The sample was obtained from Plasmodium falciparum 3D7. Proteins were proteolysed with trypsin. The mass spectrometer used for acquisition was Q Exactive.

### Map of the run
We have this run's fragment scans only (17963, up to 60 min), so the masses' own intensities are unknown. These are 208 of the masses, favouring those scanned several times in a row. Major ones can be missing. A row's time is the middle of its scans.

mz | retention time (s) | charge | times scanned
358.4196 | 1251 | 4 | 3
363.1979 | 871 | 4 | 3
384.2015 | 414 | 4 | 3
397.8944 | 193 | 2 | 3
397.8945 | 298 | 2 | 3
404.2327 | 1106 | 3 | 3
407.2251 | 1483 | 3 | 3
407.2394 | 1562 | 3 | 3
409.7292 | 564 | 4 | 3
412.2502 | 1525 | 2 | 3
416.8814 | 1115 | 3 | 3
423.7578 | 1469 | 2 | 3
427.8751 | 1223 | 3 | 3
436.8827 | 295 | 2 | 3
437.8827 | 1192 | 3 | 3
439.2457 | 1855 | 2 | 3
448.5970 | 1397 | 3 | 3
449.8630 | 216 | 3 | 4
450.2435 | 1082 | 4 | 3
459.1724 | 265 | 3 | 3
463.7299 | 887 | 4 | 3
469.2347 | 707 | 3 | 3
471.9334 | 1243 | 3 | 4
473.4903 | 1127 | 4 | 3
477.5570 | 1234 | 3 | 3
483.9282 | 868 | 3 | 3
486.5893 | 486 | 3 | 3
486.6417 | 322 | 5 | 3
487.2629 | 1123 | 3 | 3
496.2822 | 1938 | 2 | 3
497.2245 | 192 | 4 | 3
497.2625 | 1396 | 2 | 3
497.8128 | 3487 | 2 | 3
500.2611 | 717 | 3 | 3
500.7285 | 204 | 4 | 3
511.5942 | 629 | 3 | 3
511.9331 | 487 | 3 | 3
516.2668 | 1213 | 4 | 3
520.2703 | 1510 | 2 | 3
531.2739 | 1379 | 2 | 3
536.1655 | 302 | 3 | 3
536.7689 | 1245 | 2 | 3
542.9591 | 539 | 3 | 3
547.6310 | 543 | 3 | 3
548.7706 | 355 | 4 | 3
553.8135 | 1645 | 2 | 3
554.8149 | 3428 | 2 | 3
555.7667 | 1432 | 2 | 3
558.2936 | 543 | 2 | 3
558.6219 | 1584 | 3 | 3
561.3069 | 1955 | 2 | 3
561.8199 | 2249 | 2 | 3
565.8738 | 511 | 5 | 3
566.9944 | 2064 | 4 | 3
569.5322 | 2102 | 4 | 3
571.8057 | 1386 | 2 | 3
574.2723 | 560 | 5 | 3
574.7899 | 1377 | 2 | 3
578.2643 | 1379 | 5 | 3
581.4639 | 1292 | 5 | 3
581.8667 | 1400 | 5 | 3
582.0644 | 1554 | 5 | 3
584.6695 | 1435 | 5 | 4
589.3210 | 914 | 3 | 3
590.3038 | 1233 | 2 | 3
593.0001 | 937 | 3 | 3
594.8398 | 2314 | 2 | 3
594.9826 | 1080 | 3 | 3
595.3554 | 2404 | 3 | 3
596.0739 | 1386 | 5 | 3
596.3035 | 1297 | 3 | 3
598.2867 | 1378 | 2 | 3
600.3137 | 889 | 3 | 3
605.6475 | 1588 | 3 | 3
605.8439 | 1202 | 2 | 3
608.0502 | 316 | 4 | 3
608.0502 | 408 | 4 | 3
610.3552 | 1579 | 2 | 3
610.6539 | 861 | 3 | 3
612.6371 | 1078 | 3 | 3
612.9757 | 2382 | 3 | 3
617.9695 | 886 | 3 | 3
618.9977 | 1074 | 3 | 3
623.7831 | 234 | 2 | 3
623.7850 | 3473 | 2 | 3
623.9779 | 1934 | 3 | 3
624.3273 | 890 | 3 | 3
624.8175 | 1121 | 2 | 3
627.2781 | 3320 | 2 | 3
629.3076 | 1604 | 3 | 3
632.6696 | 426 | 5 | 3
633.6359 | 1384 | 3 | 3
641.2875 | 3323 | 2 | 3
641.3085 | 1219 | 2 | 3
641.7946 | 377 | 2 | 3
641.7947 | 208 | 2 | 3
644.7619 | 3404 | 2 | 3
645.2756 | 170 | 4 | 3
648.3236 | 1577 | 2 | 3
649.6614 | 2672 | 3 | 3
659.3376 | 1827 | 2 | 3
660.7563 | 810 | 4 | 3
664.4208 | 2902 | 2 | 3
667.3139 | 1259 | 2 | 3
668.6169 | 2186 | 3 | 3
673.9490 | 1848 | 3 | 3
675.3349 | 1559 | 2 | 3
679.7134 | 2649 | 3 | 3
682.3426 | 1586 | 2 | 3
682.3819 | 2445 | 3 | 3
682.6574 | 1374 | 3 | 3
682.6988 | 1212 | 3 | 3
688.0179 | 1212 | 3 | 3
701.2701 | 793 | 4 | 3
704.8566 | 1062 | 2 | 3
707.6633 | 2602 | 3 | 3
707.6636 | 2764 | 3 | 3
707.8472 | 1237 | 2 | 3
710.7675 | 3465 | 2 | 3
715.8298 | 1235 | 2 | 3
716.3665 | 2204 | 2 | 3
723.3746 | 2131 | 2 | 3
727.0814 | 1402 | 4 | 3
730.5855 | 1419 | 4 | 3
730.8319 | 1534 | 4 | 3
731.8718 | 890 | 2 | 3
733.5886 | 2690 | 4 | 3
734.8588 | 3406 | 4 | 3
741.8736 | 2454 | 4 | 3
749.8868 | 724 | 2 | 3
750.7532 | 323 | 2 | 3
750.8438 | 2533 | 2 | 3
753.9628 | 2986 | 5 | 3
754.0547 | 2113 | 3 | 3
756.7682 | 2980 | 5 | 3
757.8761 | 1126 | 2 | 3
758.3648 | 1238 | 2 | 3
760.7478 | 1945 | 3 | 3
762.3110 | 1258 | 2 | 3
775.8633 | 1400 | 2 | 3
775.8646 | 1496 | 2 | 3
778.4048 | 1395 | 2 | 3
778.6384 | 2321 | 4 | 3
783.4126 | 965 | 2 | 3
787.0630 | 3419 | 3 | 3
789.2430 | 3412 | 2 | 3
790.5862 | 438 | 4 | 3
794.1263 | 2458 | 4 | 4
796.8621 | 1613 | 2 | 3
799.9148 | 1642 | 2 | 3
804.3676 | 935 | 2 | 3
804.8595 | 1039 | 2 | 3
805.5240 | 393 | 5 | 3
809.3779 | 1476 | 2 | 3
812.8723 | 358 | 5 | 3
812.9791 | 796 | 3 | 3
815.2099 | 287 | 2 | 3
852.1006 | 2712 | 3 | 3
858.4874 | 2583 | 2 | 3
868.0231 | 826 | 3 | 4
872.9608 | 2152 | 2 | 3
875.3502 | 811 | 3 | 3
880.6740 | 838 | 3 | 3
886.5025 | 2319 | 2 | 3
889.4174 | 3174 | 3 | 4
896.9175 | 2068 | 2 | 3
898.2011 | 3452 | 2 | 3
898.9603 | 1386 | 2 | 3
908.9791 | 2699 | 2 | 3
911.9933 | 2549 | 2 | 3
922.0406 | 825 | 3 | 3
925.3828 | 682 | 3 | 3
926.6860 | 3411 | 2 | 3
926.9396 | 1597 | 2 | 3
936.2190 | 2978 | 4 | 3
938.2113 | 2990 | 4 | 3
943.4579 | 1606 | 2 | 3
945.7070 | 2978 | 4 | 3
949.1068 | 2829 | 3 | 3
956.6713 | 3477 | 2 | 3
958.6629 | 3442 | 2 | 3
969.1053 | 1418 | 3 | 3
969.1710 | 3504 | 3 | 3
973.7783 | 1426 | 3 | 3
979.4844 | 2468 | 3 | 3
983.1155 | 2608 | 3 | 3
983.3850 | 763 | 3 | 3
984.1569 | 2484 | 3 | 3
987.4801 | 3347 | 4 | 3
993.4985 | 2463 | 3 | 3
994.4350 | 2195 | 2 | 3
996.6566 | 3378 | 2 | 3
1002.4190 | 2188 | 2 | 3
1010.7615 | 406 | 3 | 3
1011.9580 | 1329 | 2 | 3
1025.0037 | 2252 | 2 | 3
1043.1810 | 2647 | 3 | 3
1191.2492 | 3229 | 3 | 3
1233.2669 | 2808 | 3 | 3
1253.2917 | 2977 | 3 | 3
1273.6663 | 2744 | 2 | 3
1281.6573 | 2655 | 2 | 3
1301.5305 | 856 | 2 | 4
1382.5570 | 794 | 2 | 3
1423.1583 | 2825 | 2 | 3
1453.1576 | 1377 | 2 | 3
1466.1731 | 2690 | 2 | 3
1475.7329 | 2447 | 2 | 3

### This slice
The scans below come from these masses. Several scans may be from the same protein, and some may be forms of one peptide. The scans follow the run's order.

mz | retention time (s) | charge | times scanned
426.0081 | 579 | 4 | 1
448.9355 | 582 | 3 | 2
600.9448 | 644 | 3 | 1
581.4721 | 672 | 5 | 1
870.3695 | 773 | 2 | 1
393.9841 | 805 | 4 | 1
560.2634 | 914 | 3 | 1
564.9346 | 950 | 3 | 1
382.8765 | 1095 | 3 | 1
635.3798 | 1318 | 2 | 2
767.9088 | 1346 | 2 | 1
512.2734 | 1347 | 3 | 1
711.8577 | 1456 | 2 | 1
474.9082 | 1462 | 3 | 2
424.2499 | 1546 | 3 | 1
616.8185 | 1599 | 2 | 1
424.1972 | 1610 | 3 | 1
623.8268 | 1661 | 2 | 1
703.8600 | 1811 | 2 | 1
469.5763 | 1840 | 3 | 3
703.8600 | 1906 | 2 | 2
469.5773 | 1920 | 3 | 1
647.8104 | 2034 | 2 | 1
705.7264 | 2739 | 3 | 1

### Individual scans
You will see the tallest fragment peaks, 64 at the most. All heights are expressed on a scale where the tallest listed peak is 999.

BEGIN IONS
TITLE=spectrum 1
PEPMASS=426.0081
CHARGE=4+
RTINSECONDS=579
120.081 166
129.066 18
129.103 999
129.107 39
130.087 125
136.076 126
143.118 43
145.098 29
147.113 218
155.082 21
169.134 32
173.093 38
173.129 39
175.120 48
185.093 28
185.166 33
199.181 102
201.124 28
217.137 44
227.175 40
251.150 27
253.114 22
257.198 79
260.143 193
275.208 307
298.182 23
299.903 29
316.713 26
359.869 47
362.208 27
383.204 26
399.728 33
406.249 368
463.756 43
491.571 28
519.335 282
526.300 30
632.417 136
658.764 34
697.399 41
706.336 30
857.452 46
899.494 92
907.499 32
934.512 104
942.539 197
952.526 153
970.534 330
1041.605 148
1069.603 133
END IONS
Best candidate: ISRKPDTTAVIIMKK
Confidence in the match: very high
Peak assignments: y1-H2O at 129.10, y1-NH3 at 130.09, int. TA-CO at 145.10, y1 at 147.11, int. TA-H2O at 155.08, int. TA at 173.09, a2 at 173.13, int. II-CO at 199.18, b2 at 201.12, int. II at 227.18, y2-H2O at 257.20, int. MK at 260.14, y2 at 275.21, y5^2 at 316.71, b7^2 at 399.73, y3 at 406.25, y4 at 519.34, b10-H2O^2 at 526.30, y5 at 632.42, b6 at 697.40, b8 at 899.49, a9 at 942.54, b9-H2O at 952.53, b9 at 970.53, a10 at 1041.61, b10 at 1069.60

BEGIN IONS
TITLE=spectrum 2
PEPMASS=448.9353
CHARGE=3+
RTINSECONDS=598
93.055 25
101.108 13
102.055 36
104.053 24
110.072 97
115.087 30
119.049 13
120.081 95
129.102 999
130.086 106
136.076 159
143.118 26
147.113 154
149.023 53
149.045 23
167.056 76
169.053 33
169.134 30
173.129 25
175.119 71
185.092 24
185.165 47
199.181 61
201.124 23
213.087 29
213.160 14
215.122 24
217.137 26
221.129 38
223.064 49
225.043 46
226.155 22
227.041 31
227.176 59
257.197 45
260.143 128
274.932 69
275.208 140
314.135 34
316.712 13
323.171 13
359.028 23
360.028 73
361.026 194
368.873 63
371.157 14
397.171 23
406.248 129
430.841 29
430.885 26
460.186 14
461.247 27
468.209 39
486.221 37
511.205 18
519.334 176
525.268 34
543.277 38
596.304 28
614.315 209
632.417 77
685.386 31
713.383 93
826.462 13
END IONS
Compared with scan 1, this peptide measures about 356.22 Da lighter. Recurring here: that scan's y1, y2, y3, y4, y5 and y5^2. Moved by the same mass: that scan's b8 to 543.28 (b5 here), b9 to 614.32 (b6 here), b10 to 713.38 (b7 here).
Best candidate: KPDTTAVIIMKK
Confidence in the match: very high
Peak assignments: a1 at 101.11, imm M at 104.05, y1-H2O at 129.10, y1-NH3 at 130.09, y1 at 147.11, b2 at 226.16, y2-H2O at 257.20, y2 at 275.21, int. PDT at 314.14, y5^2 at 316.71, b3-H2O at 323.17, y3 at 406.25, int. PDTTA at 486.22, y4 at 519.33, b5-H2O at 525.27, b5 at 543.28, b6-H2O at 596.30, b6 at 614.32, y5 at 632.42, a7 at 685.39, b7 at 713.38, b8 at 826.46

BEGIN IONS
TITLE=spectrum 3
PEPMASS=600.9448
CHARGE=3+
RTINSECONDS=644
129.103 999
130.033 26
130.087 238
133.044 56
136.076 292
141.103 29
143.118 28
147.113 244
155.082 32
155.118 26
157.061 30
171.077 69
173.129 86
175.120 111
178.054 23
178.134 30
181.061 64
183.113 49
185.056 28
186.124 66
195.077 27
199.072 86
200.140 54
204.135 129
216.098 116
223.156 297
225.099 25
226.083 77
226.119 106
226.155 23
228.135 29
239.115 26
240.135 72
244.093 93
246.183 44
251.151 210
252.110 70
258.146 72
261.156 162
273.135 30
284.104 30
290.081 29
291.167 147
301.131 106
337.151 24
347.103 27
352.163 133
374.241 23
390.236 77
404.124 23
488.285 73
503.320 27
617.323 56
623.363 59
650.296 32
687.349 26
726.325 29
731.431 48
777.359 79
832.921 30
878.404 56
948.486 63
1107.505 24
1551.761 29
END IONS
Best candidate: NEVDHVTQTC[Carbamidomethyl]ENINK
Confidence in the match: very high
Peak assignments: y1-H2O at 129.10, y1-NH3 at 130.09, imm C(cam) at 133.04, y1 at 147.11, a2 at 216.10, b2-H2O at 226.08, b2 at 244.09, y2 at 261.16, int. VDH at 352.16, y3 at 374.24, int. C[Carbamidomethyl]EN at 404.12, y4 at 488.29, y5 at 617.32, y6 at 777.36, y7 at 878.40, y9 at 1107.51

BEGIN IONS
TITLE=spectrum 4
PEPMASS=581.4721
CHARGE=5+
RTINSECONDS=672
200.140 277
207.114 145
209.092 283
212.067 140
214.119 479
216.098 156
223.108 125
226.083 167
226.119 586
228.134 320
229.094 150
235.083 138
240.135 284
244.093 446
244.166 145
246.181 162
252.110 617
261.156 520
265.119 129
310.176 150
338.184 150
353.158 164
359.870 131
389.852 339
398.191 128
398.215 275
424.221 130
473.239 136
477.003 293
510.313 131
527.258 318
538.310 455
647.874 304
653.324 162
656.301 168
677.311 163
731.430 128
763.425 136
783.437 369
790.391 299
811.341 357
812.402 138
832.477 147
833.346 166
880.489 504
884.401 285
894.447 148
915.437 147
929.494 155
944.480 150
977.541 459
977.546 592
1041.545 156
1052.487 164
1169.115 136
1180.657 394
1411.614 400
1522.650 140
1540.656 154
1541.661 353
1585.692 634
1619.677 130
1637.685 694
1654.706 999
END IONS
Best candidate: NVQSHLTNNQINENMNHMKQ[Deamidated]EHNK
Confidence in the match: high
Peak assignments: b2 at 214.12, y2 at 261.16, int. SHL at 338.18, int. QSH at 353.16, y3 at 398.22, y4 at 527.26, y5 at 656.30, y14^2 at 884.40, b8 at 894.45, y7 at 915.44, y8 at 1052.49, y11 at 1411.61, y12-H2O at 1522.65, y12 at 1540.66, y13-NH3 at 1637.69, y13 at 1654.71

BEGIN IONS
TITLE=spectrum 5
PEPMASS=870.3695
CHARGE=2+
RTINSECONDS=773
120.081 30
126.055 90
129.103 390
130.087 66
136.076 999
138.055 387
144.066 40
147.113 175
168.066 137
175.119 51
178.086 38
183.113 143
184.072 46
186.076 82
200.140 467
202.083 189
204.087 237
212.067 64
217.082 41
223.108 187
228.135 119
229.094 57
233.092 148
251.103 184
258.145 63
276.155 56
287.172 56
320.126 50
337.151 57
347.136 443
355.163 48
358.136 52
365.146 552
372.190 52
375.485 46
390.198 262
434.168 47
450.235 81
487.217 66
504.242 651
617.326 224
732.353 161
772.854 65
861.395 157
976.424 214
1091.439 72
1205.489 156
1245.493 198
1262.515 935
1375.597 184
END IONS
Best candidate: YSNIGNDDEDINNEK
Confidence in the match: very high
Peak assignments: y1-H2O at 129.10, y1-NH3 at 130.09, imm Y at 136.08, y1 at 147.11, int. SN-H2O at 184.07, int. NI-CO at 200.14, int. SN at 202.08, a2 at 223.11, int. NI at 228.14, int. NN at 229.09, b2-H2O at 233.09, b2 at 251.10, y2-H2O at 258.15, y2 at 276.16, a3 at 337.15, b3-H2O at 347.14, int. NNE at 358.14, b3 at 365.15, y3-H2O at 372.19, y3 at 390.20, y4-NH3 at 487.22, y4 at 504.24, y5 at 617.33, y6 at 732.35, y7 at 861.40, y8 at 976.42, y10 at 1205.49, y11-NH3 at 1245.49, y11 at 1262.52, y12 at 1375.60

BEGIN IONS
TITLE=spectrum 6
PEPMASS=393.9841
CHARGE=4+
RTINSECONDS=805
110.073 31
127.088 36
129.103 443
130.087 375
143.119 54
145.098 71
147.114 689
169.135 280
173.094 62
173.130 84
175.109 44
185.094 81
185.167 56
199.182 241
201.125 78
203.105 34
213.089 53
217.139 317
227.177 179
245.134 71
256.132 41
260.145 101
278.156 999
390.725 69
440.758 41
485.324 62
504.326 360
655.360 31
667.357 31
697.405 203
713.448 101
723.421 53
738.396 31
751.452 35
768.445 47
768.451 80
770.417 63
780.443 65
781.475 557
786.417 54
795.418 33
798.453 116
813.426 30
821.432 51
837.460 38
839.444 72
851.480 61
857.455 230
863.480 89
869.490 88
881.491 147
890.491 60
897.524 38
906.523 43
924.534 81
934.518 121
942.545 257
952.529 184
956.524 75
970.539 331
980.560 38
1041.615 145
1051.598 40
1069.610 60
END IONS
Compared with scan 1, the neutral mass is about 128.10 Da lighter. The peaks in common include scan 1's b2, b6, b9, b10 and y1. Moved by the same mass: scan 1's y3 to 278.16 (y2 here), y5 to 504.33 (y4 here).
Best candidate: ISRKPDTTAVIIMK
Confidence in the match: very high
Peak assignments: y1-H2O at 129.10, y1-NH3 at 130.09, int. TA-CO at 145.10, y1 at 147.11, int. TA at 173.09, a2 at 173.13, int. TT-CO at 175.11, int. PD-CO at 185.09, int. II-CO at 199.18, b2 at 201.13, int. TT at 203.11, int. PD at 213.09, int. IM-CO at 217.14, int. II at 227.18, int. IM at 245.13, y2-H2O at 260.15, y2 at 278.16, b7-H2O^2 at 390.73, b4 at 485.32, y4 at 504.33, b6 at 697.41, b7-H2O at 780.44, b7 at 798.45, b8-H2O at 881.49, a9 at 942.55, b9-H2O at 952.53, b9 at 970.54, a10 at 1041.62, b10-H2O at 1051.60, b10 at 1069.61

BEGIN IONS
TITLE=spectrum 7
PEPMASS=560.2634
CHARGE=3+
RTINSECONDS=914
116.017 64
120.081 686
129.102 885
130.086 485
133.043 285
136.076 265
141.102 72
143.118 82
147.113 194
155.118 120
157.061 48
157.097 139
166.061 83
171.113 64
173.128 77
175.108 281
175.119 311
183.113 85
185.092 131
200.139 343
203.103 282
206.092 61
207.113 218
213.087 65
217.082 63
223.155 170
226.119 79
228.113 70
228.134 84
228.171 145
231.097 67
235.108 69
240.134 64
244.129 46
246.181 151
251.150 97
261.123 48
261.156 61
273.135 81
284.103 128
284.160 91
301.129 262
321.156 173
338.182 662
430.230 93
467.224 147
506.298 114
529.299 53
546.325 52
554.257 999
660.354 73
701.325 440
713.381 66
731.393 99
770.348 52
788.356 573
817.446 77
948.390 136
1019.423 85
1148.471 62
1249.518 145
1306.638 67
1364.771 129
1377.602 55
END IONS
Best candidate: TTVKTEAC[Carbamidomethyl]SFSEYR
Confidence in the match: very high
Peak assignments: imm F at 120.08, imm C(cam) at 133.04, imm Y at 136.08, a2 at 175.11, y1 at 175.12, b2-H2O at 185.09, b2 at 203.10, int. SF-CO at 207.11, int. TE-H2O at 213.09, int. SE at 217.08, int. VK at 228.17, int. TE at 231.10, int. SF at 235.11, b3-H2O at 284.16, y2-NH3 at 321.16, y2 at 338.18, int. KTEA at 430.23, y3 at 467.22, y4 at 554.26, b6 at 660.35, y5 at 701.33, b7-H2O at 713.38, b7 at 731.39, y6-H2O at 770.35, y6 at 788.36, y7 at 948.39, y8 at 1019.42, y9 at 1148.47, y10 at 1249.52, y11 at 1377.60

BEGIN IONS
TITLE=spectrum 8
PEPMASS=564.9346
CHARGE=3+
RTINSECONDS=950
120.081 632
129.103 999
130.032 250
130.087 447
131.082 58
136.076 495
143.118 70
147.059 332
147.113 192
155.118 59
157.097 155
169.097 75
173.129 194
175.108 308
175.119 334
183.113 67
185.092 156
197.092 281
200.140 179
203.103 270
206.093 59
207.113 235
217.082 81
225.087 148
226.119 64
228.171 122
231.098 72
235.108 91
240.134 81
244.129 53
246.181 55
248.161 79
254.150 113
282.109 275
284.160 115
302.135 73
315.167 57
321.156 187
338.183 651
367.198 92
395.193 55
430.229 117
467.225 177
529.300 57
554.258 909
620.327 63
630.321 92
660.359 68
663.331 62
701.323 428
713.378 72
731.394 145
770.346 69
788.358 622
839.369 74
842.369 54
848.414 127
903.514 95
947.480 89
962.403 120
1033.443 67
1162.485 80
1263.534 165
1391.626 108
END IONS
Against scan 7, this peptide measures about 14.01 Da heavier. Recurring here: that scan's b6, b7, y1, y2, y3, y4, y5 and y6. Moved by the same mass: that scan's y7 to 962.40, y8 to 1033.44, y9 to 1162.49, y10 to 1263.53, y11 to 1391.63.
Best candidate: TTVKTEAC[Propionamide]SFSEYR
Confidence in the match: high
Peak assignments: imm F at 120.08, imm Y at 136.08, a2 at 175.11, y1 at 175.12, b2-H2O at 185.09, b2 at 203.10, int. SF-CO at 207.11, int. SE at 217.08, int. VK at 228.17, int. TE at 231.10, int. SF at 235.11, b3-H2O at 284.16, int. TEA at 302.14, y2-NH3 at 321.16, y2 at 338.18, int. KTEA at 430.23, y3 at 467.23, y4 at 554.26, b6 at 660.36, y5 at 701.32, b7-H2O at 713.38, b7 at 731.39, y6-H2O at 770.35, y6 at 788.36, y7 at 962.40, y8 at 1033.44, y9 at 1162.49, y10 at 1263.53, y11 at 1391.63

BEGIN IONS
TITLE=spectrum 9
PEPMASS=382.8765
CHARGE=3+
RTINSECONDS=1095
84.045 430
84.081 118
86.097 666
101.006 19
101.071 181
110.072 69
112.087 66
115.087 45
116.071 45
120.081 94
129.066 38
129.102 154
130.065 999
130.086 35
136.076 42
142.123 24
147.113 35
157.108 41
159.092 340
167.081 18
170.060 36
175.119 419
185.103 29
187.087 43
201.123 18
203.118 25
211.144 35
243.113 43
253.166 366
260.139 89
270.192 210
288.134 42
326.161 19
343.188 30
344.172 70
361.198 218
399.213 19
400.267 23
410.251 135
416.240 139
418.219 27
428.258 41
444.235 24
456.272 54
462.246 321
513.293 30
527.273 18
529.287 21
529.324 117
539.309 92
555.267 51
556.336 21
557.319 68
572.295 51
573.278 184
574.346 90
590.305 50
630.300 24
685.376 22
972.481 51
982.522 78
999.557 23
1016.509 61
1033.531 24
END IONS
Best candidate: LRWTQTWR
Confidence in the match: very high
Peak assignments: imm Q-NH3 at 84.05, imm L/I at 86.10, imm Q at 101.07, imm R-NH3 at 112.09, y1-H2O at 157.11, imm W at 159.09, y1 at 175.12, b2-NH3 at 253.17, int. WT-CO at 260.14, b2 at 270.19, int. WT at 288.13, y2-H2O at 343.19, y2-NH3 at 344.17, y2 at 361.20, y3-H2O at 444.24, b3 at 456.27, y3 at 462.25, a4 at 529.32, b4-H2O at 539.31, b4 at 557.32, y4-H2O at 572.30, y4-NH3 at 573.28, y4 at 590.31, b5 at 685.38, y7-NH3 at 1016.51, y7 at 1033.53

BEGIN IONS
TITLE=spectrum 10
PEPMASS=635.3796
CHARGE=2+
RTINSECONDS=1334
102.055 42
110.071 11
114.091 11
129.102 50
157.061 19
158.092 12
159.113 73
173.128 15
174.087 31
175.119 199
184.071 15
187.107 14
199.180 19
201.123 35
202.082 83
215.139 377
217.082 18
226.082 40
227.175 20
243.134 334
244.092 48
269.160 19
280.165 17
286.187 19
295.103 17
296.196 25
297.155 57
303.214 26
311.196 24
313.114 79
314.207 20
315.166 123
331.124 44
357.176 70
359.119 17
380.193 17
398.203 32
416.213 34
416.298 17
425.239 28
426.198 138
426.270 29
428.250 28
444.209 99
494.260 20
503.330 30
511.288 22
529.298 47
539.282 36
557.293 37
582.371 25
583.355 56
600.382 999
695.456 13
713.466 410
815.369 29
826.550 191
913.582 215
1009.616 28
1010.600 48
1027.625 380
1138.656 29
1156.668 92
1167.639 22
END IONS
Best candidate: IENSLLPSLKR
Confidence in the match: very high
Peak assignments: imm E at 102.06, y1-NH3 at 158.09, int. SL-CO at 173.13, int. NS-CO at 174.09, y1 at 175.12, int. NS-H2O at 184.07, int. LL-CO at 199.18, int. SL at 201.12, int. NS at 202.08, a2 at 215.14, int. EN-H2O at 226.08, int. LL at 227.18, b2 at 243.13, int. EN at 244.09, y2-NH3 at 286.19, int. SLL-H2O at 296.20, int. NSL-H2O at 297.16, y2 at 303.21, int. ENS-H2O at 313.11, int. SLL at 314.21, int. NSL at 315.17, int. ENS at 331.12, b3 at 357.18, a4 at 416.21, y3 at 416.30, b4-H2O at 426.20, int. PSLK at 426.27, int. NSLL at 428.25, b4 at 444.21, y4 at 503.33, a5 at 529.30, b5-H2O at 539.28, b5 at 557.29, y5-H2O at 582.37, y5-NH3 at 583.36, y5 at 600.38, y6-H2O at 695.46, y6 at 713.47, y7 at 826.55, y8 at 913.58, y9-H2O at 1009.62, y9-NH3 at 1010.60, y9 at 1027.63, y10-H2O at 1138.66, y10 at 1156.67

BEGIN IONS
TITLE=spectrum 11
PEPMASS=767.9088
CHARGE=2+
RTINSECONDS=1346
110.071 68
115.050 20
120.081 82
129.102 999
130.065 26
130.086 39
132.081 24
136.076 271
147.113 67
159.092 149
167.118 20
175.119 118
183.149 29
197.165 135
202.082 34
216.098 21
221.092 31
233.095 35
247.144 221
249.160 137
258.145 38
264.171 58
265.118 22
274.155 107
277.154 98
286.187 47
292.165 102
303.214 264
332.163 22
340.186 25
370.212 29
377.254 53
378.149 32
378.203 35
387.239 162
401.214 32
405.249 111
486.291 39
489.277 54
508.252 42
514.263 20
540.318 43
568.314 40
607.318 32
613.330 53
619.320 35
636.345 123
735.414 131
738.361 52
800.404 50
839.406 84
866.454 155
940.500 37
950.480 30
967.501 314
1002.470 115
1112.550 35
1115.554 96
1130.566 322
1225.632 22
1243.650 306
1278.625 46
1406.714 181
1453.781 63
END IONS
Best candidate: KYLYTMVFADRK
Confidence in the match: very high
Peak assignments: imm F at 120.08, y1-H2O at 129.10, y1-NH3 at 130.09, imm Y at 136.08, y1 at 147.11, int. TM at 233.10, int. VF at 247.14, int. YL-CO at 249.16, a2 at 264.17, int. YT at 265.12, b2-H2O at 274.16, int. YL at 277.15, y2-NH3 at 286.19, b2 at 292.17, y2 at 303.21, int. TMV at 332.16, a3 at 377.25, int. LYT at 378.20, b3-H2O at 387.24, y3-NH3 at 401.21, b3 at 405.25, y4 at 489.28, a4 at 540.32, b4 at 568.31, y5-NH3 at 619.32, y5 at 636.35, y6 at 735.41, b6 at 800.40, y7 at 866.45, y8-NH3 at 950.48, y8 at 967.50, y9-H2O at 1112.55, y9 at 1130.57, y10-H2O at 1225.63, y10 at 1243.65, y11 at 1406.71

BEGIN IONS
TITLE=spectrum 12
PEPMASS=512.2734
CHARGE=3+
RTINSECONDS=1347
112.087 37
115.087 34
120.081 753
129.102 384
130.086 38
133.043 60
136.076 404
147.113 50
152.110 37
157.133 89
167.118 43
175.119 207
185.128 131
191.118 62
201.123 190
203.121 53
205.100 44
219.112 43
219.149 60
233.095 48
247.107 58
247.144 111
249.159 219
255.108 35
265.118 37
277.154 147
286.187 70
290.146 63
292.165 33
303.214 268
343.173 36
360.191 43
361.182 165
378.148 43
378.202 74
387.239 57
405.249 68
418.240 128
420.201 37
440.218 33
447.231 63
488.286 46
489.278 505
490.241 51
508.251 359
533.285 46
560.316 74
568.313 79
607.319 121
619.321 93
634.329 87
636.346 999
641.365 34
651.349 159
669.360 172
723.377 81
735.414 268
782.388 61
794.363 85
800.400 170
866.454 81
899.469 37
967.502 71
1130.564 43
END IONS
Same neutral mass as scan 11, at another charge and at about the same time. Recurring here: scan 11's y1, y2, y4, y5, y6, y7, y8 and y9.
Best candidate: KYLYTMVFADRK
Confidence in the match: very high
Peak assignments: imm R-NH3 at 112.09, imm F at 120.08, y1-H2O at 129.10, y1-NH3 at 130.09, imm Y at 136.08, y1 at 147.11, y2^2 at 152.11, int. FA-CO at 191.12, int. TM-CO at 205.10, int. FA at 219.11, int. VF-CO at 219.15, int. TM at 233.10, int. YT-H2O at 247.11, int. VF at 247.14, int. YL-CO at 249.16, int. YT at 265.12, int. YL at 277.15, y2-NH3 at 286.19, b2 at 292.17, y2 at 303.21, int. ADR at 343.17, int. LYT-H2O at 360.19, int. LYT at 378.20, b3-H2O at 387.24, b3 at 405.25, y3 at 418.24, int. YLY at 440.22, y4 at 489.28, int. FADR at 490.24, b4 at 568.31, y5-NH3 at 619.32, y5 at 636.35, a5 at 641.37, b5-H2O at 651.35, b5 at 669.36, y6 at 735.41, b6-H2O at 782.39, b6 at 800.40, y7 at 866.45, b7 at 899.47, y8 at 967.50, y9 at 1130.56
Further peaks fit a co-eluting peptide: DIC[Carbamidomethyl]TIMNR/2 at m/z 511.74, with y1 at 175.12, y3 at 420.20, y4 at 533.29, y5 at 634.33, y6 at 794.36

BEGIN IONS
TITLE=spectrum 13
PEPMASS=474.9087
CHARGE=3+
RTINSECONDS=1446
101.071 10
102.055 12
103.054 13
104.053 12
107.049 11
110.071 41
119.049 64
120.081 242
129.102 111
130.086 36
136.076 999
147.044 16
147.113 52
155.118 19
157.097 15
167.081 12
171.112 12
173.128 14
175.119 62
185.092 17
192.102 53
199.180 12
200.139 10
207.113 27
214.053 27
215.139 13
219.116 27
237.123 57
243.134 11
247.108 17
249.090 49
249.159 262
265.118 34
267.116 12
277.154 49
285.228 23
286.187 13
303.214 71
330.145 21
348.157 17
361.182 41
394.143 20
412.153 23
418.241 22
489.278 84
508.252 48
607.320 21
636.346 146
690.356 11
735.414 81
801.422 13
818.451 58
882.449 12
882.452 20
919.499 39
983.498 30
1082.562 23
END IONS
Relative to scan 12, the neutral mass is about 112.09 Da lighter. The peaks in common include scan 12's y1, y2, y3, y4, y5 and y6.
Best candidate: YLYTM[Oxidation]VFADRK
Confidence in the match: very high
Peak assignments: imm M at 104.05, imm F at 120.08, y1-H2O at 129.10, y1-NH3 at 130.09, imm Y at 136.08, y1 at 147.11, int. YT-CO at 237.12, int. YT-H2O at 247.11, int. TM[Oxidation] at 249.09, a2 at 249.16, int. YT at 265.12, b2 at 277.15, y2-NH3 at 286.19, y2 at 303.21, int. TM[Oxidation]V-H2O at 330.15, int. TM[Oxidation]V at 348.16, int. YTM[Oxidation]-H2O at 394.14, int. YTM[Oxidation] at 412.15, y3 at 418.24, y4 at 489.28, y5 at 636.35, y6 at 735.41, y7-CH4SO at 818.45, y7 at 882.45, y8-CH4SO at 919.50, y8 at 983.50, y9-CH4SO at 1082.56

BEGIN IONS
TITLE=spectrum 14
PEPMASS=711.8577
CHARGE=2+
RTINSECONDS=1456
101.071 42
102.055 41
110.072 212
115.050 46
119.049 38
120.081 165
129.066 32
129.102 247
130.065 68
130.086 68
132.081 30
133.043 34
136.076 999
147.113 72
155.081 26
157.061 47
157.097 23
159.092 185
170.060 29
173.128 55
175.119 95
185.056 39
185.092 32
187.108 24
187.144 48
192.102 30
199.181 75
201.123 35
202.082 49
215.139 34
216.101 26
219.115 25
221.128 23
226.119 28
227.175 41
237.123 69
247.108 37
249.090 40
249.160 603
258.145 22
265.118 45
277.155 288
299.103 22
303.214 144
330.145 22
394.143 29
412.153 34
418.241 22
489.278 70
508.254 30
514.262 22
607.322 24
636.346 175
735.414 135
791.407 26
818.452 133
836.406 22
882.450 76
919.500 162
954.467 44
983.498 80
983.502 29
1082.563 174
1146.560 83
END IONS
Same neutral mass as scan 13, in a different charge state and at about the same time. The peaks in common include scan 13's y1, y2, y3, y4, y5, y6, y7 and y8.
Best candidate: YLYTM[Oxidation]VFADRK
Confidence in the match: very high
Peak assignments: imm F at 120.08, y1-H2O at 129.10, y1-NH3 at 130.09, imm Y at 136.08, y1 at 147.11, int. FA at 219.12, int. YT-CO at 237.12, int. YT-H2O at 247.11, int. TM[Oxidation] at 249.09, a2 at 249.16, int. YT at 265.12, b2 at 277.16, y2 at 303.21, int. YTM[Oxidation]-H2O at 394.14, int. YTM[Oxidation] at 412.15, y3 at 418.24, y4 at 489.28, y5 at 636.35, y6 at 735.41, y7-CH4SO at 818.45, y7 at 882.45, y8-CH4SO at 919.50, y8 at 983.50, y9-CH4SO at 1082.56, y9 at 1146.56

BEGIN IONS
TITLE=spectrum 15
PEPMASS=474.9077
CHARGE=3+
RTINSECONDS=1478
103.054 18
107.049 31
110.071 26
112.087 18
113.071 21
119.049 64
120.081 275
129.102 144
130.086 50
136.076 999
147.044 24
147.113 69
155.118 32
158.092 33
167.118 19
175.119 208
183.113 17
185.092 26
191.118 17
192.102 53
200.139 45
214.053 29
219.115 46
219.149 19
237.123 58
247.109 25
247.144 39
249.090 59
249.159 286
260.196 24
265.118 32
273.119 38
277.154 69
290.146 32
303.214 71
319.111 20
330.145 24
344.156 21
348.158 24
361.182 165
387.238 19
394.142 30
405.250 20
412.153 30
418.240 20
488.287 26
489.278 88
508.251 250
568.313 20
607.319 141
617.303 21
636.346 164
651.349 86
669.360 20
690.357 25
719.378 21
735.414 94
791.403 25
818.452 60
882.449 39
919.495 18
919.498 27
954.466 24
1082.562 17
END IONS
Relative to scan 12, the neutral mass is about 112.10 Da lighter. Shared peaks include scan 12's b3, b4 and b5.
Best candidate: KYLYTM[Oxidation]VFADR
Confidence in the match: very high
Peak assignments: imm R-NH3 at 112.09, imm F at 120.08, imm Y at 136.08, y1-NH3 at 158.09, y1 at 175.12, int. M[Oxidation]V-CO at 219.12, int. VF-CO at 219.15, int. YT-CO at 237.12, int. M[Oxidation]V at 247.11, int. VF at 247.14, int. TM[Oxidation] at 249.09, int. YL-CO at 249.16, int. YT at 265.12, y2-NH3 at 273.12, int. YL at 277.15, y2 at 290.15, y3-NH3 at 344.16, int. TM[Oxidation]V at 348.16, y3 at 361.18, b3-H2O at 387.24, int. YTM[Oxidation]-H2O at 394.14, b3 at 405.25, int. YTM[Oxidation] at 412.15, y4 at 508.25, b4 at 568.31, y5 at 607.32, b5-H2O at 651.35, b5 at 669.36, y6-CH4SO at 690.36, y7-CH4SO at 791.40, y8-CH4SO at 954.47

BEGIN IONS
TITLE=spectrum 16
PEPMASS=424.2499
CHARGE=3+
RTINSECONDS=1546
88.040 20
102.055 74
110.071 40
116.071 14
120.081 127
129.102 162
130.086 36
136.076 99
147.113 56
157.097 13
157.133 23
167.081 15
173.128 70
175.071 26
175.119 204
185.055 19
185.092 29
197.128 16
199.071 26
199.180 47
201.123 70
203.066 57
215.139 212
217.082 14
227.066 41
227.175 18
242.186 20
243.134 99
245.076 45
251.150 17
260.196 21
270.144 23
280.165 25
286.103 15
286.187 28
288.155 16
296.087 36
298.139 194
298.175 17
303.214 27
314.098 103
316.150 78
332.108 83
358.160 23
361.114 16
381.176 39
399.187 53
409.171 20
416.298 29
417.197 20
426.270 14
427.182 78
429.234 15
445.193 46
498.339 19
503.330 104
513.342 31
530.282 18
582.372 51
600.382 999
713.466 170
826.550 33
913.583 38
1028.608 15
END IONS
Relative to scan 10, this peptide measures about 0.98 Da heavier. Recurring here: scan 10's y1, y2, y3, y4, y5, y6, y7 and y8. Shifted by that mass: that scan's b3 to 358.16, b4 to 445.19, y9 to 1028.61.
Best candidate: IEN[Deamidated]SLLPSLKR
Confidence in the match: very high
Peak assignments: imm E at 102.06, int. PS-CO at 157.10, int. PS-H2O at 167.08, int. SL-CO at 173.13, int. N[Deamidated]S-CO at 175.07, y1 at 175.12, int. N[Deamidated]S-H2O at 185.06, int. PS at 185.09, int. LL-CO at 199.18, int. SL at 201.12, int. N[Deamidated]S at 203.07, a2 at 215.14, int. EN[Deamidated]-CO at 217.08, int. EN[Deamidated]-H2O at 227.07, int. LL at 227.18, int. LK at 242.19, b2 at 243.13, int. EN[Deamidated] at 245.08, int. LPS-H2O at 280.17, y2-NH3 at 286.19, int. N[Deamidated]SL-H2O at 298.14, int. LPS at 298.18, y2 at 303.21, int. EN[Deamidated]S-H2O at 314.10, int. N[Deamidated]SL at 316.15, int. EN[Deamidated]S at 332.11, b3 at 358.16, y3 at 416.30, a4 at 417.20, int. PSLK at 426.27, b4-H2O at 427.18, int. N[Deamidated]SLL at 429.23, b4 at 445.19, y4 at 503.33, y5-H2O at 582.37, y5 at 600.38, y6 at 713.47, y7 at 826.55, y8 at 913.58, y9 at 1028.61

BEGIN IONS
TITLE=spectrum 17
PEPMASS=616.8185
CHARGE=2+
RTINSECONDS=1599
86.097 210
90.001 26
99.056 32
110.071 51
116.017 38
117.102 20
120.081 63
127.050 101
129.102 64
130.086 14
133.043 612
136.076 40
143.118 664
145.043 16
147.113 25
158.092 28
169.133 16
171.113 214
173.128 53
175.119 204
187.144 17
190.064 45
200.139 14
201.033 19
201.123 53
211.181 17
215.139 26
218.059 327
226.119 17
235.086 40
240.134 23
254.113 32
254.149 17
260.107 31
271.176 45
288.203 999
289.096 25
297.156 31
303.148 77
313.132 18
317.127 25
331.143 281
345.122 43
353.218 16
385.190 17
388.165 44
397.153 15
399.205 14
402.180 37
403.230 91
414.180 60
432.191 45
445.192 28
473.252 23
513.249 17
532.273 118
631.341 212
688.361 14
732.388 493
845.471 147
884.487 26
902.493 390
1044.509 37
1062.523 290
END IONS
Best candidate: AVC[Carbamidomethyl]GLTVEDIR
Confidence in the match: very high
Peak assignments: imm L/I at 86.10, imm C(cam) at 133.04, a2 at 143.12, y1-NH3 at 158.09, b2 at 171.11, int. TV-CO at 173.13, y1 at 175.12, int. LT-CO at 187.14, int. C[Carbamidomethyl]G-CO at 190.06, int. TV at 201.12, int. LT at 215.14, int. C[Carbamidomethyl]G at 218.06, int. VC[Carbamidomethyl] at 260.11, y2-NH3 at 271.18, y2 at 288.20, a3 at 303.15, b3-H2O at 313.13, int. VC[Carbamidomethyl]G at 317.13, b3 at 331.14, b4 at 388.17, y3 at 403.23, int. C[Carbamidomethyl]GLT at 432.19, int. TVED at 445.19, y4 at 532.27, y5 at 631.34, y6 at 732.39, y7 at 845.47, y8-H2O at 884.49, y8 at 902.49, y9-H2O at 1044.51, y9 at 1062.52

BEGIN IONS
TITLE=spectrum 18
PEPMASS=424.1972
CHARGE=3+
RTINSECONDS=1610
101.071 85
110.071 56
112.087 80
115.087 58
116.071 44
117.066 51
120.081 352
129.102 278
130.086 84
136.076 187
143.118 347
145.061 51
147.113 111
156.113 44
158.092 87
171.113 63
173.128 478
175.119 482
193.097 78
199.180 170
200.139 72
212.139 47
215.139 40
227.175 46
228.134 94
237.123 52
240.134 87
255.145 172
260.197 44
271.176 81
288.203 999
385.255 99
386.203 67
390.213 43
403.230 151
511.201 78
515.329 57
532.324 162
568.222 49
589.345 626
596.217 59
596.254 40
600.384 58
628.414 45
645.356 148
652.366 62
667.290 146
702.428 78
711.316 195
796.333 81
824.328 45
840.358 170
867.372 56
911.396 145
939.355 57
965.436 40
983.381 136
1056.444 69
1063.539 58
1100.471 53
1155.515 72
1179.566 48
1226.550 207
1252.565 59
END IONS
Best candidate: AVC[Carbamidomethyl]GLTVEDIR with a calcium ion in place of two protons (+37.947 Da); the site is not settled
Confidence in the match: low
Peak assignments: imm R-NH3 at 112.09, a2 at 143.12, y1-NH3 at 158.09, b2 at 171.11, y1 at 175.12, y2-NH3 at 271.18, y2 at 288.20, y3-NH3 at 386.20, y3 at 403.23, b9 at 983.38, y9 at 1100.47

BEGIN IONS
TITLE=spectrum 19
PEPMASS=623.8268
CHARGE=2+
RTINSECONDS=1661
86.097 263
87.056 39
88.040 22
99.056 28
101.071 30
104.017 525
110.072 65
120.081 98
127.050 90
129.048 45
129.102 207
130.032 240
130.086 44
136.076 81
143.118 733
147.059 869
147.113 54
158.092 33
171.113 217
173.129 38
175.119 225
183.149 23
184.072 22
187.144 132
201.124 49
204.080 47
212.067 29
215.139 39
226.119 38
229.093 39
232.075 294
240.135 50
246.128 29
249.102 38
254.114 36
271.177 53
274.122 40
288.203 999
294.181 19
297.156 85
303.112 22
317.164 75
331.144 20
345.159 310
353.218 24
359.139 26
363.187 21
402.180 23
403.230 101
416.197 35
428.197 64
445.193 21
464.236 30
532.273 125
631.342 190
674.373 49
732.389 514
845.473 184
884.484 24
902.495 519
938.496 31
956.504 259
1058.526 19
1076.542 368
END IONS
Relative to scan 17, this peptide measures about 14.02 Da heavier. The peaks in common include that scan's y1, y2, y3, y4, y5, y6, y7 and y8. Shifted by that mass: that scan's b3 to 345.16, b4 to 402.18, y9 to 1076.54.
Best candidate: AVC[Propionamide]GLTVEDIR
Confidence in the match: high
Peak assignments: imm L/I at 86.10, imm D at 88.04, a2 at 143.12, y1-NH3 at 158.09, b2 at 171.11, int. TV-CO at 173.13, y1 at 175.12, int. LT-CO at 187.14, int. TV at 201.12, int. C[Propionamide]G-CO at 204.08, int. LT at 215.14, int. C[Propionamide]G at 232.08, int. VC[Propionamide]-CO at 246.13, y2-NH3 at 271.18, int. VC[Propionamide] at 274.12, y2 at 288.20, a3 at 317.16, int. VC[Propionamide]G at 331.14, b3 at 345.16, b4 at 402.18, y3 at 403.23, int. TVED at 445.19, y4 at 532.27, y5 at 631.34, y6 at 732.39, y7 at 845.47, y8-H2O at 884.48, y8 at 902.50, y9-H2O at 1058.53, y9 at 1076.54

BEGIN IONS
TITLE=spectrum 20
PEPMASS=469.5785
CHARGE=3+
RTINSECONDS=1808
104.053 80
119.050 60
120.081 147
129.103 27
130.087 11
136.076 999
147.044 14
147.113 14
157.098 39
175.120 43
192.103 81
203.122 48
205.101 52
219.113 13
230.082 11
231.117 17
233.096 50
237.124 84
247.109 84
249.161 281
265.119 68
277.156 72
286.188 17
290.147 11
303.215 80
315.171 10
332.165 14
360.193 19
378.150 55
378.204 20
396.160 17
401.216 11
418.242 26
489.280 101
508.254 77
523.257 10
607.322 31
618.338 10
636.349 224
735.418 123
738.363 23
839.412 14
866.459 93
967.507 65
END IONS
Compared with scan 14, this peptide measures about 15.99 Da lighter. Shared peaks include that scan's b2, y1, y2, y3, y4, y5 and y6. Shifted by that mass: that scan's y7 to 866.46, y8 to 967.51.
Best candidate: YLYTMVFADRK
Confidence in the match: high
Peak assignments: imm M at 104.05, imm F at 120.08, y1-H2O at 129.10, y1-NH3 at 130.09, imm Y at 136.08, y1 at 147.11, int. MV-CO at 203.12, int. TM-CO at 205.10, int. FA at 219.11, int. MV at 231.12, int. TM at 233.10, int. YT-CO at 237.12, int. YT-H2O at 247.11, a2 at 249.16, int. YT at 265.12, b2 at 277.16, y2-NH3 at 286.19, y2 at 303.22, int. TMV at 332.17, int. LYT-H2O at 360.19, int. YTM-H2O at 378.15, int. LYT at 378.20, int. YTM at 396.16, y3-NH3 at 401.22, y3 at 418.24, y4 at 489.28, b4-H2O at 523.26, y5-H2O at 618.34, y5 at 636.35, y6 at 735.42, y7 at 866.46, y8 at 967.51

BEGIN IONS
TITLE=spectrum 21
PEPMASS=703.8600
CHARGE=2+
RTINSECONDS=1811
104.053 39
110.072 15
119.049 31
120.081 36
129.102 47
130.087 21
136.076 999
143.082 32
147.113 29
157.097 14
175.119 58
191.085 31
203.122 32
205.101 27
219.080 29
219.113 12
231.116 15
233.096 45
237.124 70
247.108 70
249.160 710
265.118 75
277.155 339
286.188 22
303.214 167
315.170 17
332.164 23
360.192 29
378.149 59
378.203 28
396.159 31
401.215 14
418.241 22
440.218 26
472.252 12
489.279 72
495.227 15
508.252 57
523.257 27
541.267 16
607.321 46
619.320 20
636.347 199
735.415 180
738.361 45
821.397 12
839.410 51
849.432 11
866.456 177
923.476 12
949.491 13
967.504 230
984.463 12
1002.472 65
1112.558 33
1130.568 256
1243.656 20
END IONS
The same neutral mass as scan 20, at another charge and at about the same time. Shared peaks include scan 20's y1, y2, y3, y4, y5, y6, y7 and y8.
Best candidate: YLYTMVFADRK
Confidence in the match: very high
Peak assignments: imm M at 104.05, imm F at 120.08, y1-H2O at 129.10, y1-NH3 at 130.09, imm Y at 136.08, y1 at 147.11, int. MV-CO at 203.12, int. TM-CO at 205.10, int. FA at 219.11, int. MV at 231.12, int. TM at 233.10, int. YT-CO at 237.12, int. YT-H2O at 247.11, a2 at 249.16, int. YT at 265.12, b2 at 277.16, y2-NH3 at 286.19, y2 at 303.21, int. TMV at 332.16, int. LYT-H2O at 360.19, int. YTM-H2O at 378.15, int. LYT at 378.20, int. YTM at 396.16, y3-NH3 at 401.22, y3 at 418.24, b3 at 440.22, y4-NH3 at 472.25, y4 at 489.28, int. YTMV at 495.23, b4-H2O at 523.26, b4 at 541.27, y5-NH3 at 619.32, y5 at 636.35, y6 at 735.42, y7-NH3 at 849.43, y7 at 866.46, y8-H2O at 949.49, y8 at 967.50, y9-H2O at 1112.56, y9 at 1130.57, y10 at 1243.66

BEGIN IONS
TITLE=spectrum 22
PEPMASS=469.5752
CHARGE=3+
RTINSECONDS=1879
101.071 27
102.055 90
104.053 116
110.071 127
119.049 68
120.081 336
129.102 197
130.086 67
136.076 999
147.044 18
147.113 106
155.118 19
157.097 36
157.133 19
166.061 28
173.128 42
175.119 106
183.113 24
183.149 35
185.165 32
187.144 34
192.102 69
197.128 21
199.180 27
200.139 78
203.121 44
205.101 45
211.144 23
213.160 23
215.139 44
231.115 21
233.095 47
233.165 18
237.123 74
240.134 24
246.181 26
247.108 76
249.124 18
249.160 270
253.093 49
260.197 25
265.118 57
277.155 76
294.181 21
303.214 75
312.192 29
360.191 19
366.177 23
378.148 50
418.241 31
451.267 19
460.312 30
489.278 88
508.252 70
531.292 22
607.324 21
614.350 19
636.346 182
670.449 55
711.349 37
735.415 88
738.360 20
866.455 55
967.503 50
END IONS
The same neutral mass as scan 21, in a different charge state. Shared peaks include scan 21's y1, y2, y3, y4, y5, y6, y7 and y8.
Best candidate: YLYTMVFADRK
Confidence in the match: very high
Peak assignments: imm M at 104.05, imm F at 120.08, y1-H2O at 129.10, y1-NH3 at 130.09, imm Y at 136.08, y1 at 147.11, int. MV-CO at 203.12, int. TM-CO at 205.10, int. MV at 231.12, int. TM at 233.10, int. YT-CO at 237.12, int. YT-H2O at 247.11, a2 at 249.16, int. YT at 265.12, b2 at 277.16, y2 at 303.21, y3 at 418.24, y4 at 489.28, y5 at 636.35, y6 at 735.42, y7 at 866.46, y8 at 967.50

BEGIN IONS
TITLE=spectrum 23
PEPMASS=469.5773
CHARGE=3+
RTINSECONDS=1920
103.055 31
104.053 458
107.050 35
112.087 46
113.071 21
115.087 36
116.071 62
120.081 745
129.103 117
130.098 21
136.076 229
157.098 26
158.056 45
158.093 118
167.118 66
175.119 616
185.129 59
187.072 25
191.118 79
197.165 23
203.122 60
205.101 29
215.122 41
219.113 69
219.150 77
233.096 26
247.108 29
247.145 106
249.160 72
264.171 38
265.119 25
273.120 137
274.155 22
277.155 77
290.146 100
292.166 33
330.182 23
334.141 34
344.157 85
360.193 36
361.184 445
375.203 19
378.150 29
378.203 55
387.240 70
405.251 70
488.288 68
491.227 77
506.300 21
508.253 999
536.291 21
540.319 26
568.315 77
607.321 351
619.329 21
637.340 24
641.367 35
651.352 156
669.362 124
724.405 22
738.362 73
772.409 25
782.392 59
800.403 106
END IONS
Relative to scan 15, the neutral mass is about 15.99 Da lighter. The peaks in common include that scan's b3, b4, b5, y1, y2, y3, y4 and y5.
Best candidate: KYLYTMVFADR
Confidence in the match: very high
Peak assignments: imm M at 104.05, imm R-NH3 at 112.09, imm F at 120.08, imm Y at 136.08, y1-NH3 at 158.09, y1 at 175.12, int. AD at 187.07, int. FA-CO at 191.12, int. TM-CO at 205.10, int. FA at 219.11, int. VF-CO at 219.15, int. TM at 233.10, int. YT-H2O at 247.11, int. VF at 247.15, int. YL-CO at 249.16, a2 at 264.17, int. YT at 265.12, y2-NH3 at 273.12, b2-H2O at 274.16, int. YL at 277.16, y2 at 290.15, b2 at 292.17, int. FAD at 334.14, y3-NH3 at 344.16, int. LYT-H2O at 360.19, y3 at 361.18, int. LYT at 378.20, b3-H2O at 387.24, b3 at 405.25, y4-NH3 at 491.23, y4 at 508.25, a4 at 540.32, b4 at 568.32, y5 at 607.32, a5 at 641.37, b5-H2O at 651.35, b5 at 669.36, y6 at 738.36, a6 at 772.41, b6-H2O at 782.39, b6 at 800.40

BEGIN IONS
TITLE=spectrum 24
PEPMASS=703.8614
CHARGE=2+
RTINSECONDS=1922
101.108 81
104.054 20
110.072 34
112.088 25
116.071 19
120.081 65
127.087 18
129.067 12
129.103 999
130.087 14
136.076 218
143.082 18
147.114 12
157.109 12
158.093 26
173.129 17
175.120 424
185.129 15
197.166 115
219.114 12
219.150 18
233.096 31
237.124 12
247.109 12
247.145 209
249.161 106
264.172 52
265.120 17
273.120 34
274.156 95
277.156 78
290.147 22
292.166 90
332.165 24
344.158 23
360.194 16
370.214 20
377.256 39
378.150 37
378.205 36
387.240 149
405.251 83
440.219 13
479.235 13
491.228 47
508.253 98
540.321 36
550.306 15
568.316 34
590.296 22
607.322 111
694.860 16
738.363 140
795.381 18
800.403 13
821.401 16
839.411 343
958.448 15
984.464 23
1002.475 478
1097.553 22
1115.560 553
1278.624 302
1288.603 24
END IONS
The same neutral mass as scan 23, in a different charge state and at about the same time. The peaks in common include that scan's b3, b4, b6, y1, y2, y4, y5 and y6.
Best candidate: KYLYTMVFADR
Confidence in the match: very high
Peak assignments: a1 at 101.11, imm M at 104.05, imm R-NH3 at 112.09, imm F at 120.08, imm Y at 136.08, y1-H2O at 157.11, y1-NH3 at 158.09, y1 at 175.12, int. FA at 219.11, int. VF-CO at 219.15, int. TM at 233.10, int. YT-CO at 237.12, int. YT-H2O at 247.11, int. VF at 247.15, int. YL-CO at 249.16, a2 at 264.17, int. YT at 265.12, y2-NH3 at 273.12, b2-H2O at 274.16, int. YL at 277.16, y2 at 290.15, b2 at 292.17, int. TMV at 332.17, y3-NH3 at 344.16, int. LYT-H2O at 360.19, a3 at 377.26, int. LYT at 378.21, b3-H2O at 387.24, b3 at 405.25, int. YLY at 440.22, int. TMVF at 479.24, y4-NH3 at 491.23, y4 at 508.25, a4 at 540.32, b4-H2O at 550.31, b4 at 568.32, y5-NH3 at 590.30, y5 at 607.32, precursor-H2O^2 at 694.86, y6 at 738.36, b6 at 800.40, y7-H2O at 821.40, y7 at 839.41, y8-H2O at 984.46, y8 at 1002.48, y9-H2O at 1097.55, y9 at 1115.56, y10 at 1278.62

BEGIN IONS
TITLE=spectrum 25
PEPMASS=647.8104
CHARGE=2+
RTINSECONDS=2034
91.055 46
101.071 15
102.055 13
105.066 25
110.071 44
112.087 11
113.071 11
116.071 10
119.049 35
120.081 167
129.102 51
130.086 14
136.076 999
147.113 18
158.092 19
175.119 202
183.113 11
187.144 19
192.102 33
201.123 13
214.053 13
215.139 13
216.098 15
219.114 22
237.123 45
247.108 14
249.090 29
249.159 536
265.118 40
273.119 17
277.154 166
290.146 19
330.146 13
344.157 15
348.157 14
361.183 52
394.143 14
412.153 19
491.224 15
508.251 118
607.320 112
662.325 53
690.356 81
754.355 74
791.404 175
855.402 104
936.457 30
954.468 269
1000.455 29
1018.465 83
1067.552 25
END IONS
Compared with scan 14, the neutral mass is about 128.09 Da lighter. Shared peaks include scan 14's b2. Moved by the same mass: scan 14's y2 to 175.12 (y1 here), y3 to 290.15 (y2 here), y4 to 361.18 (y3 here), y5 to 508.25 (y4 here), y6 to 607.32 (y5 here).
Best candidate: YLYTM[Oxidation]VFADR
Confidence in the match: very high
Peak assignments: imm R-NH3 at 112.09, imm F at 120.08, imm Y at 136.08, y1-NH3 at 158.09, y1 at 175.12, int. FA at 219.11, int. YT-CO at 237.12, int. YT-H2O at 247.11, int. TM[Oxidation] at 249.09, a2 at 249.16, int. YT at 265.12, y2-NH3 at 273.12, b2 at 277.15, y2 at 290.15, int. TM[Oxidation]V-H2O at 330.15, y3-NH3 at 344.16, int. TM[Oxidation]V at 348.16, y3 at 361.18, int. YTM[Oxidation]-H2O at 394.14, int. YTM[Oxidation] at 412.15, y4-NH3 at 491.22, y4 at 508.25, y5 at 607.32, y6-CH4SO at 690.36, y6 at 754.36, y7-CH4SO at 791.40, y7 at 855.40, y8-CH4SO at 954.47, y8-H2O at 1000.46, y8 at 1018.47, y9-CH4SO at 1067.55

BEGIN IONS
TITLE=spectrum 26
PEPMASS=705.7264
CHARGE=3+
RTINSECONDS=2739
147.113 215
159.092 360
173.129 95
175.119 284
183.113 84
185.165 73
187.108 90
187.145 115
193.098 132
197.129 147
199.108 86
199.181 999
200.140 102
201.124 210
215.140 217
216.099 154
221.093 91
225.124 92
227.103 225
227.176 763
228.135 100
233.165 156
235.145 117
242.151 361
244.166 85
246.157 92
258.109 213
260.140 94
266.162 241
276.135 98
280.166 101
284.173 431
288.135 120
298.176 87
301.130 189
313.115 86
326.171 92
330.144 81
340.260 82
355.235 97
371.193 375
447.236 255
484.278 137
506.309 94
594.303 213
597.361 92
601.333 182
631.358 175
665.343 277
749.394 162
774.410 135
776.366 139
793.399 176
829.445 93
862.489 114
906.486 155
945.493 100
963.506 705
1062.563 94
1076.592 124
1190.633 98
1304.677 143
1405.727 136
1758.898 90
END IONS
Best candidate: ILLQELTNNLGLQAFYHK
Confidence in the match: very high
Peak assignments: y1 at 147.11, int. LT-CO at 187.15, int. LT-H2O at 197.13, a2 at 199.18, int. NL-CO at 200.14, int. LT at 215.14, int. TN at 216.10, b2 at 227.18, int. NL at 228.14, int. LQ at 242.15, int. QE at 258.11, y2-H2O at 266.16, y2 at 284.17, int. YH at 301.13, int. TNN at 330.14, b3 at 340.26, int. LLQ at 355.24, int. LQE at 371.19, y3 at 447.24, int. LLQE at 484.28, y4 at 594.30, b5 at 597.36, y5 at 665.34, y6 at 793.40, y7 at 906.49, y8 at 963.51, y9 at 1076.59, y10 at 1190.63, y11 at 1304.68, y12 at 1405.73, y15-NH3 at 1758.90

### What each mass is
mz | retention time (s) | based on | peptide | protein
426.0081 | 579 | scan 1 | ISRKPDTTAVIIMKK | 60S ribosomal protein L38 (Q8II62)
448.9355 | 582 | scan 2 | KPDTTAVIIMKK | 60S ribosomal protein L38 (Q8II62)
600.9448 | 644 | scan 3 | NEVDHVTQTC[Carbamidomethyl]ENINK | AAA family ATPase, putative (Q8IAX9)
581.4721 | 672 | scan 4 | NVQSHLTNNQINENMNHMKQ[Deamidated]EHNK | AAA family ATPase, putative (Q8IAX9)
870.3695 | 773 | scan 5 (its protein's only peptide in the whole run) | YSNIGNDDEDINNEK | Intron-binding protein aquarius, putative (Q8IDH3) (rests on one peptide)
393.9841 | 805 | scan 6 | ISRKPDTTAVIIMK | 60S ribosomal protein L38 (Q8II62)
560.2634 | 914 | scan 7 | TTVKTEAC[Carbamidomethyl]SFSEYR | 60S ribosomal protein L24, putative (Q8IEM3)
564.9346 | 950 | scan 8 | TTVKTEAC[Propionamide]SFSEYR | 60S ribosomal protein L24, putative (Q8IEM3)
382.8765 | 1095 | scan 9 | LRWTQTWR | 60S ribosomal protein L24, putative (Q8IEM3)
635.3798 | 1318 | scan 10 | IENSLLPSLKR | 60S ribosomal protein L38 (Q8II62)
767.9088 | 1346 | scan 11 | KYLYTMVFADRK | 60S ribosomal protein L38 (Q8II62)
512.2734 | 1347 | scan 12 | KYLYTMVFADRK | 60S ribosomal protein L38 (Q8II62)
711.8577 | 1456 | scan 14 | YLYTM[Oxidation]VFADRK | 60S ribosomal protein L38 (Q8II62)
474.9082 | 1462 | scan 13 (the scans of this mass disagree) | YLYTM[Oxidation]VFADRK | 60S ribosomal protein L38 (Q8II62)
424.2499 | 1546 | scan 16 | IEN[Deamidated]SLLPSLKR | 60S ribosomal protein L38 (Q8II62)
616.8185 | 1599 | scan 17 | AVC[Carbamidomethyl]GLTVEDIR | 60S ribosomal protein L24, putative (Q8IEM3)
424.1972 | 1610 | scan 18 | AVC[Carbamidomethyl]GLTVEDIR with a calcium ion in place of two protons (+37.947 Da) (unlocalised) (only a guess) | 60S ribosomal protein L24, putative (Q8IEM3), if the peptide is right
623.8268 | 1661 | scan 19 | AVC[Propionamide]GLTVEDIR | 60S ribosomal protein L24, putative (Q8IEM3)
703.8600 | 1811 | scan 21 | YLYTMVFADRK | 60S ribosomal protein L38 (Q8II62)
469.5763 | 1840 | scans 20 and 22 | YLYTMVFADRK | 60S ribosomal protein L38 (Q8II62)
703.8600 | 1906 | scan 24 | KYLYTMVFADR | 60S ribosomal protein L38 (Q8II62)
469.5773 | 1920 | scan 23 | KYLYTMVFADR | 60S ribosomal protein L38 (Q8II62)
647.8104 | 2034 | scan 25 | YLYTM[Oxidation]VFADR | 60S ribosomal protein L38 (Q8II62)
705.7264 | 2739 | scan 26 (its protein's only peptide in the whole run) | ILLQELTNNLGLQAFYHK | Pre-mRNA-splicing factor CWC22, putative (Q8I540) (rests on one peptide)

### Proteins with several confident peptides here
- Scans 1, 2, 6, 10, 11, 12, 13, 14, 15, 16, 20, 21, 22, 23, 24 and 25: 8 peptides of 60S ribosomal protein L38 (PF3D7_1130100, Q8II62). These scans cover residues 14-28, 47-58 and 63-73 of its 87 residues.
- Scans 3 and 4: 2 peptides of AAA family ATPase, putative (PF3D7_0814300, Q8IAX9). These scans cover residues 213-236 and 476-490 of its 1200 residues.
- Scans 7, 8, 9, 17 and 19: 3 peptides of 60S ribosomal protein L24, putative (PF3D7_1309100, Q8IEM3). These scans cover residues 6-19, 56-63 and 88-98 of its 162 residues. Scan 18 may belong here too.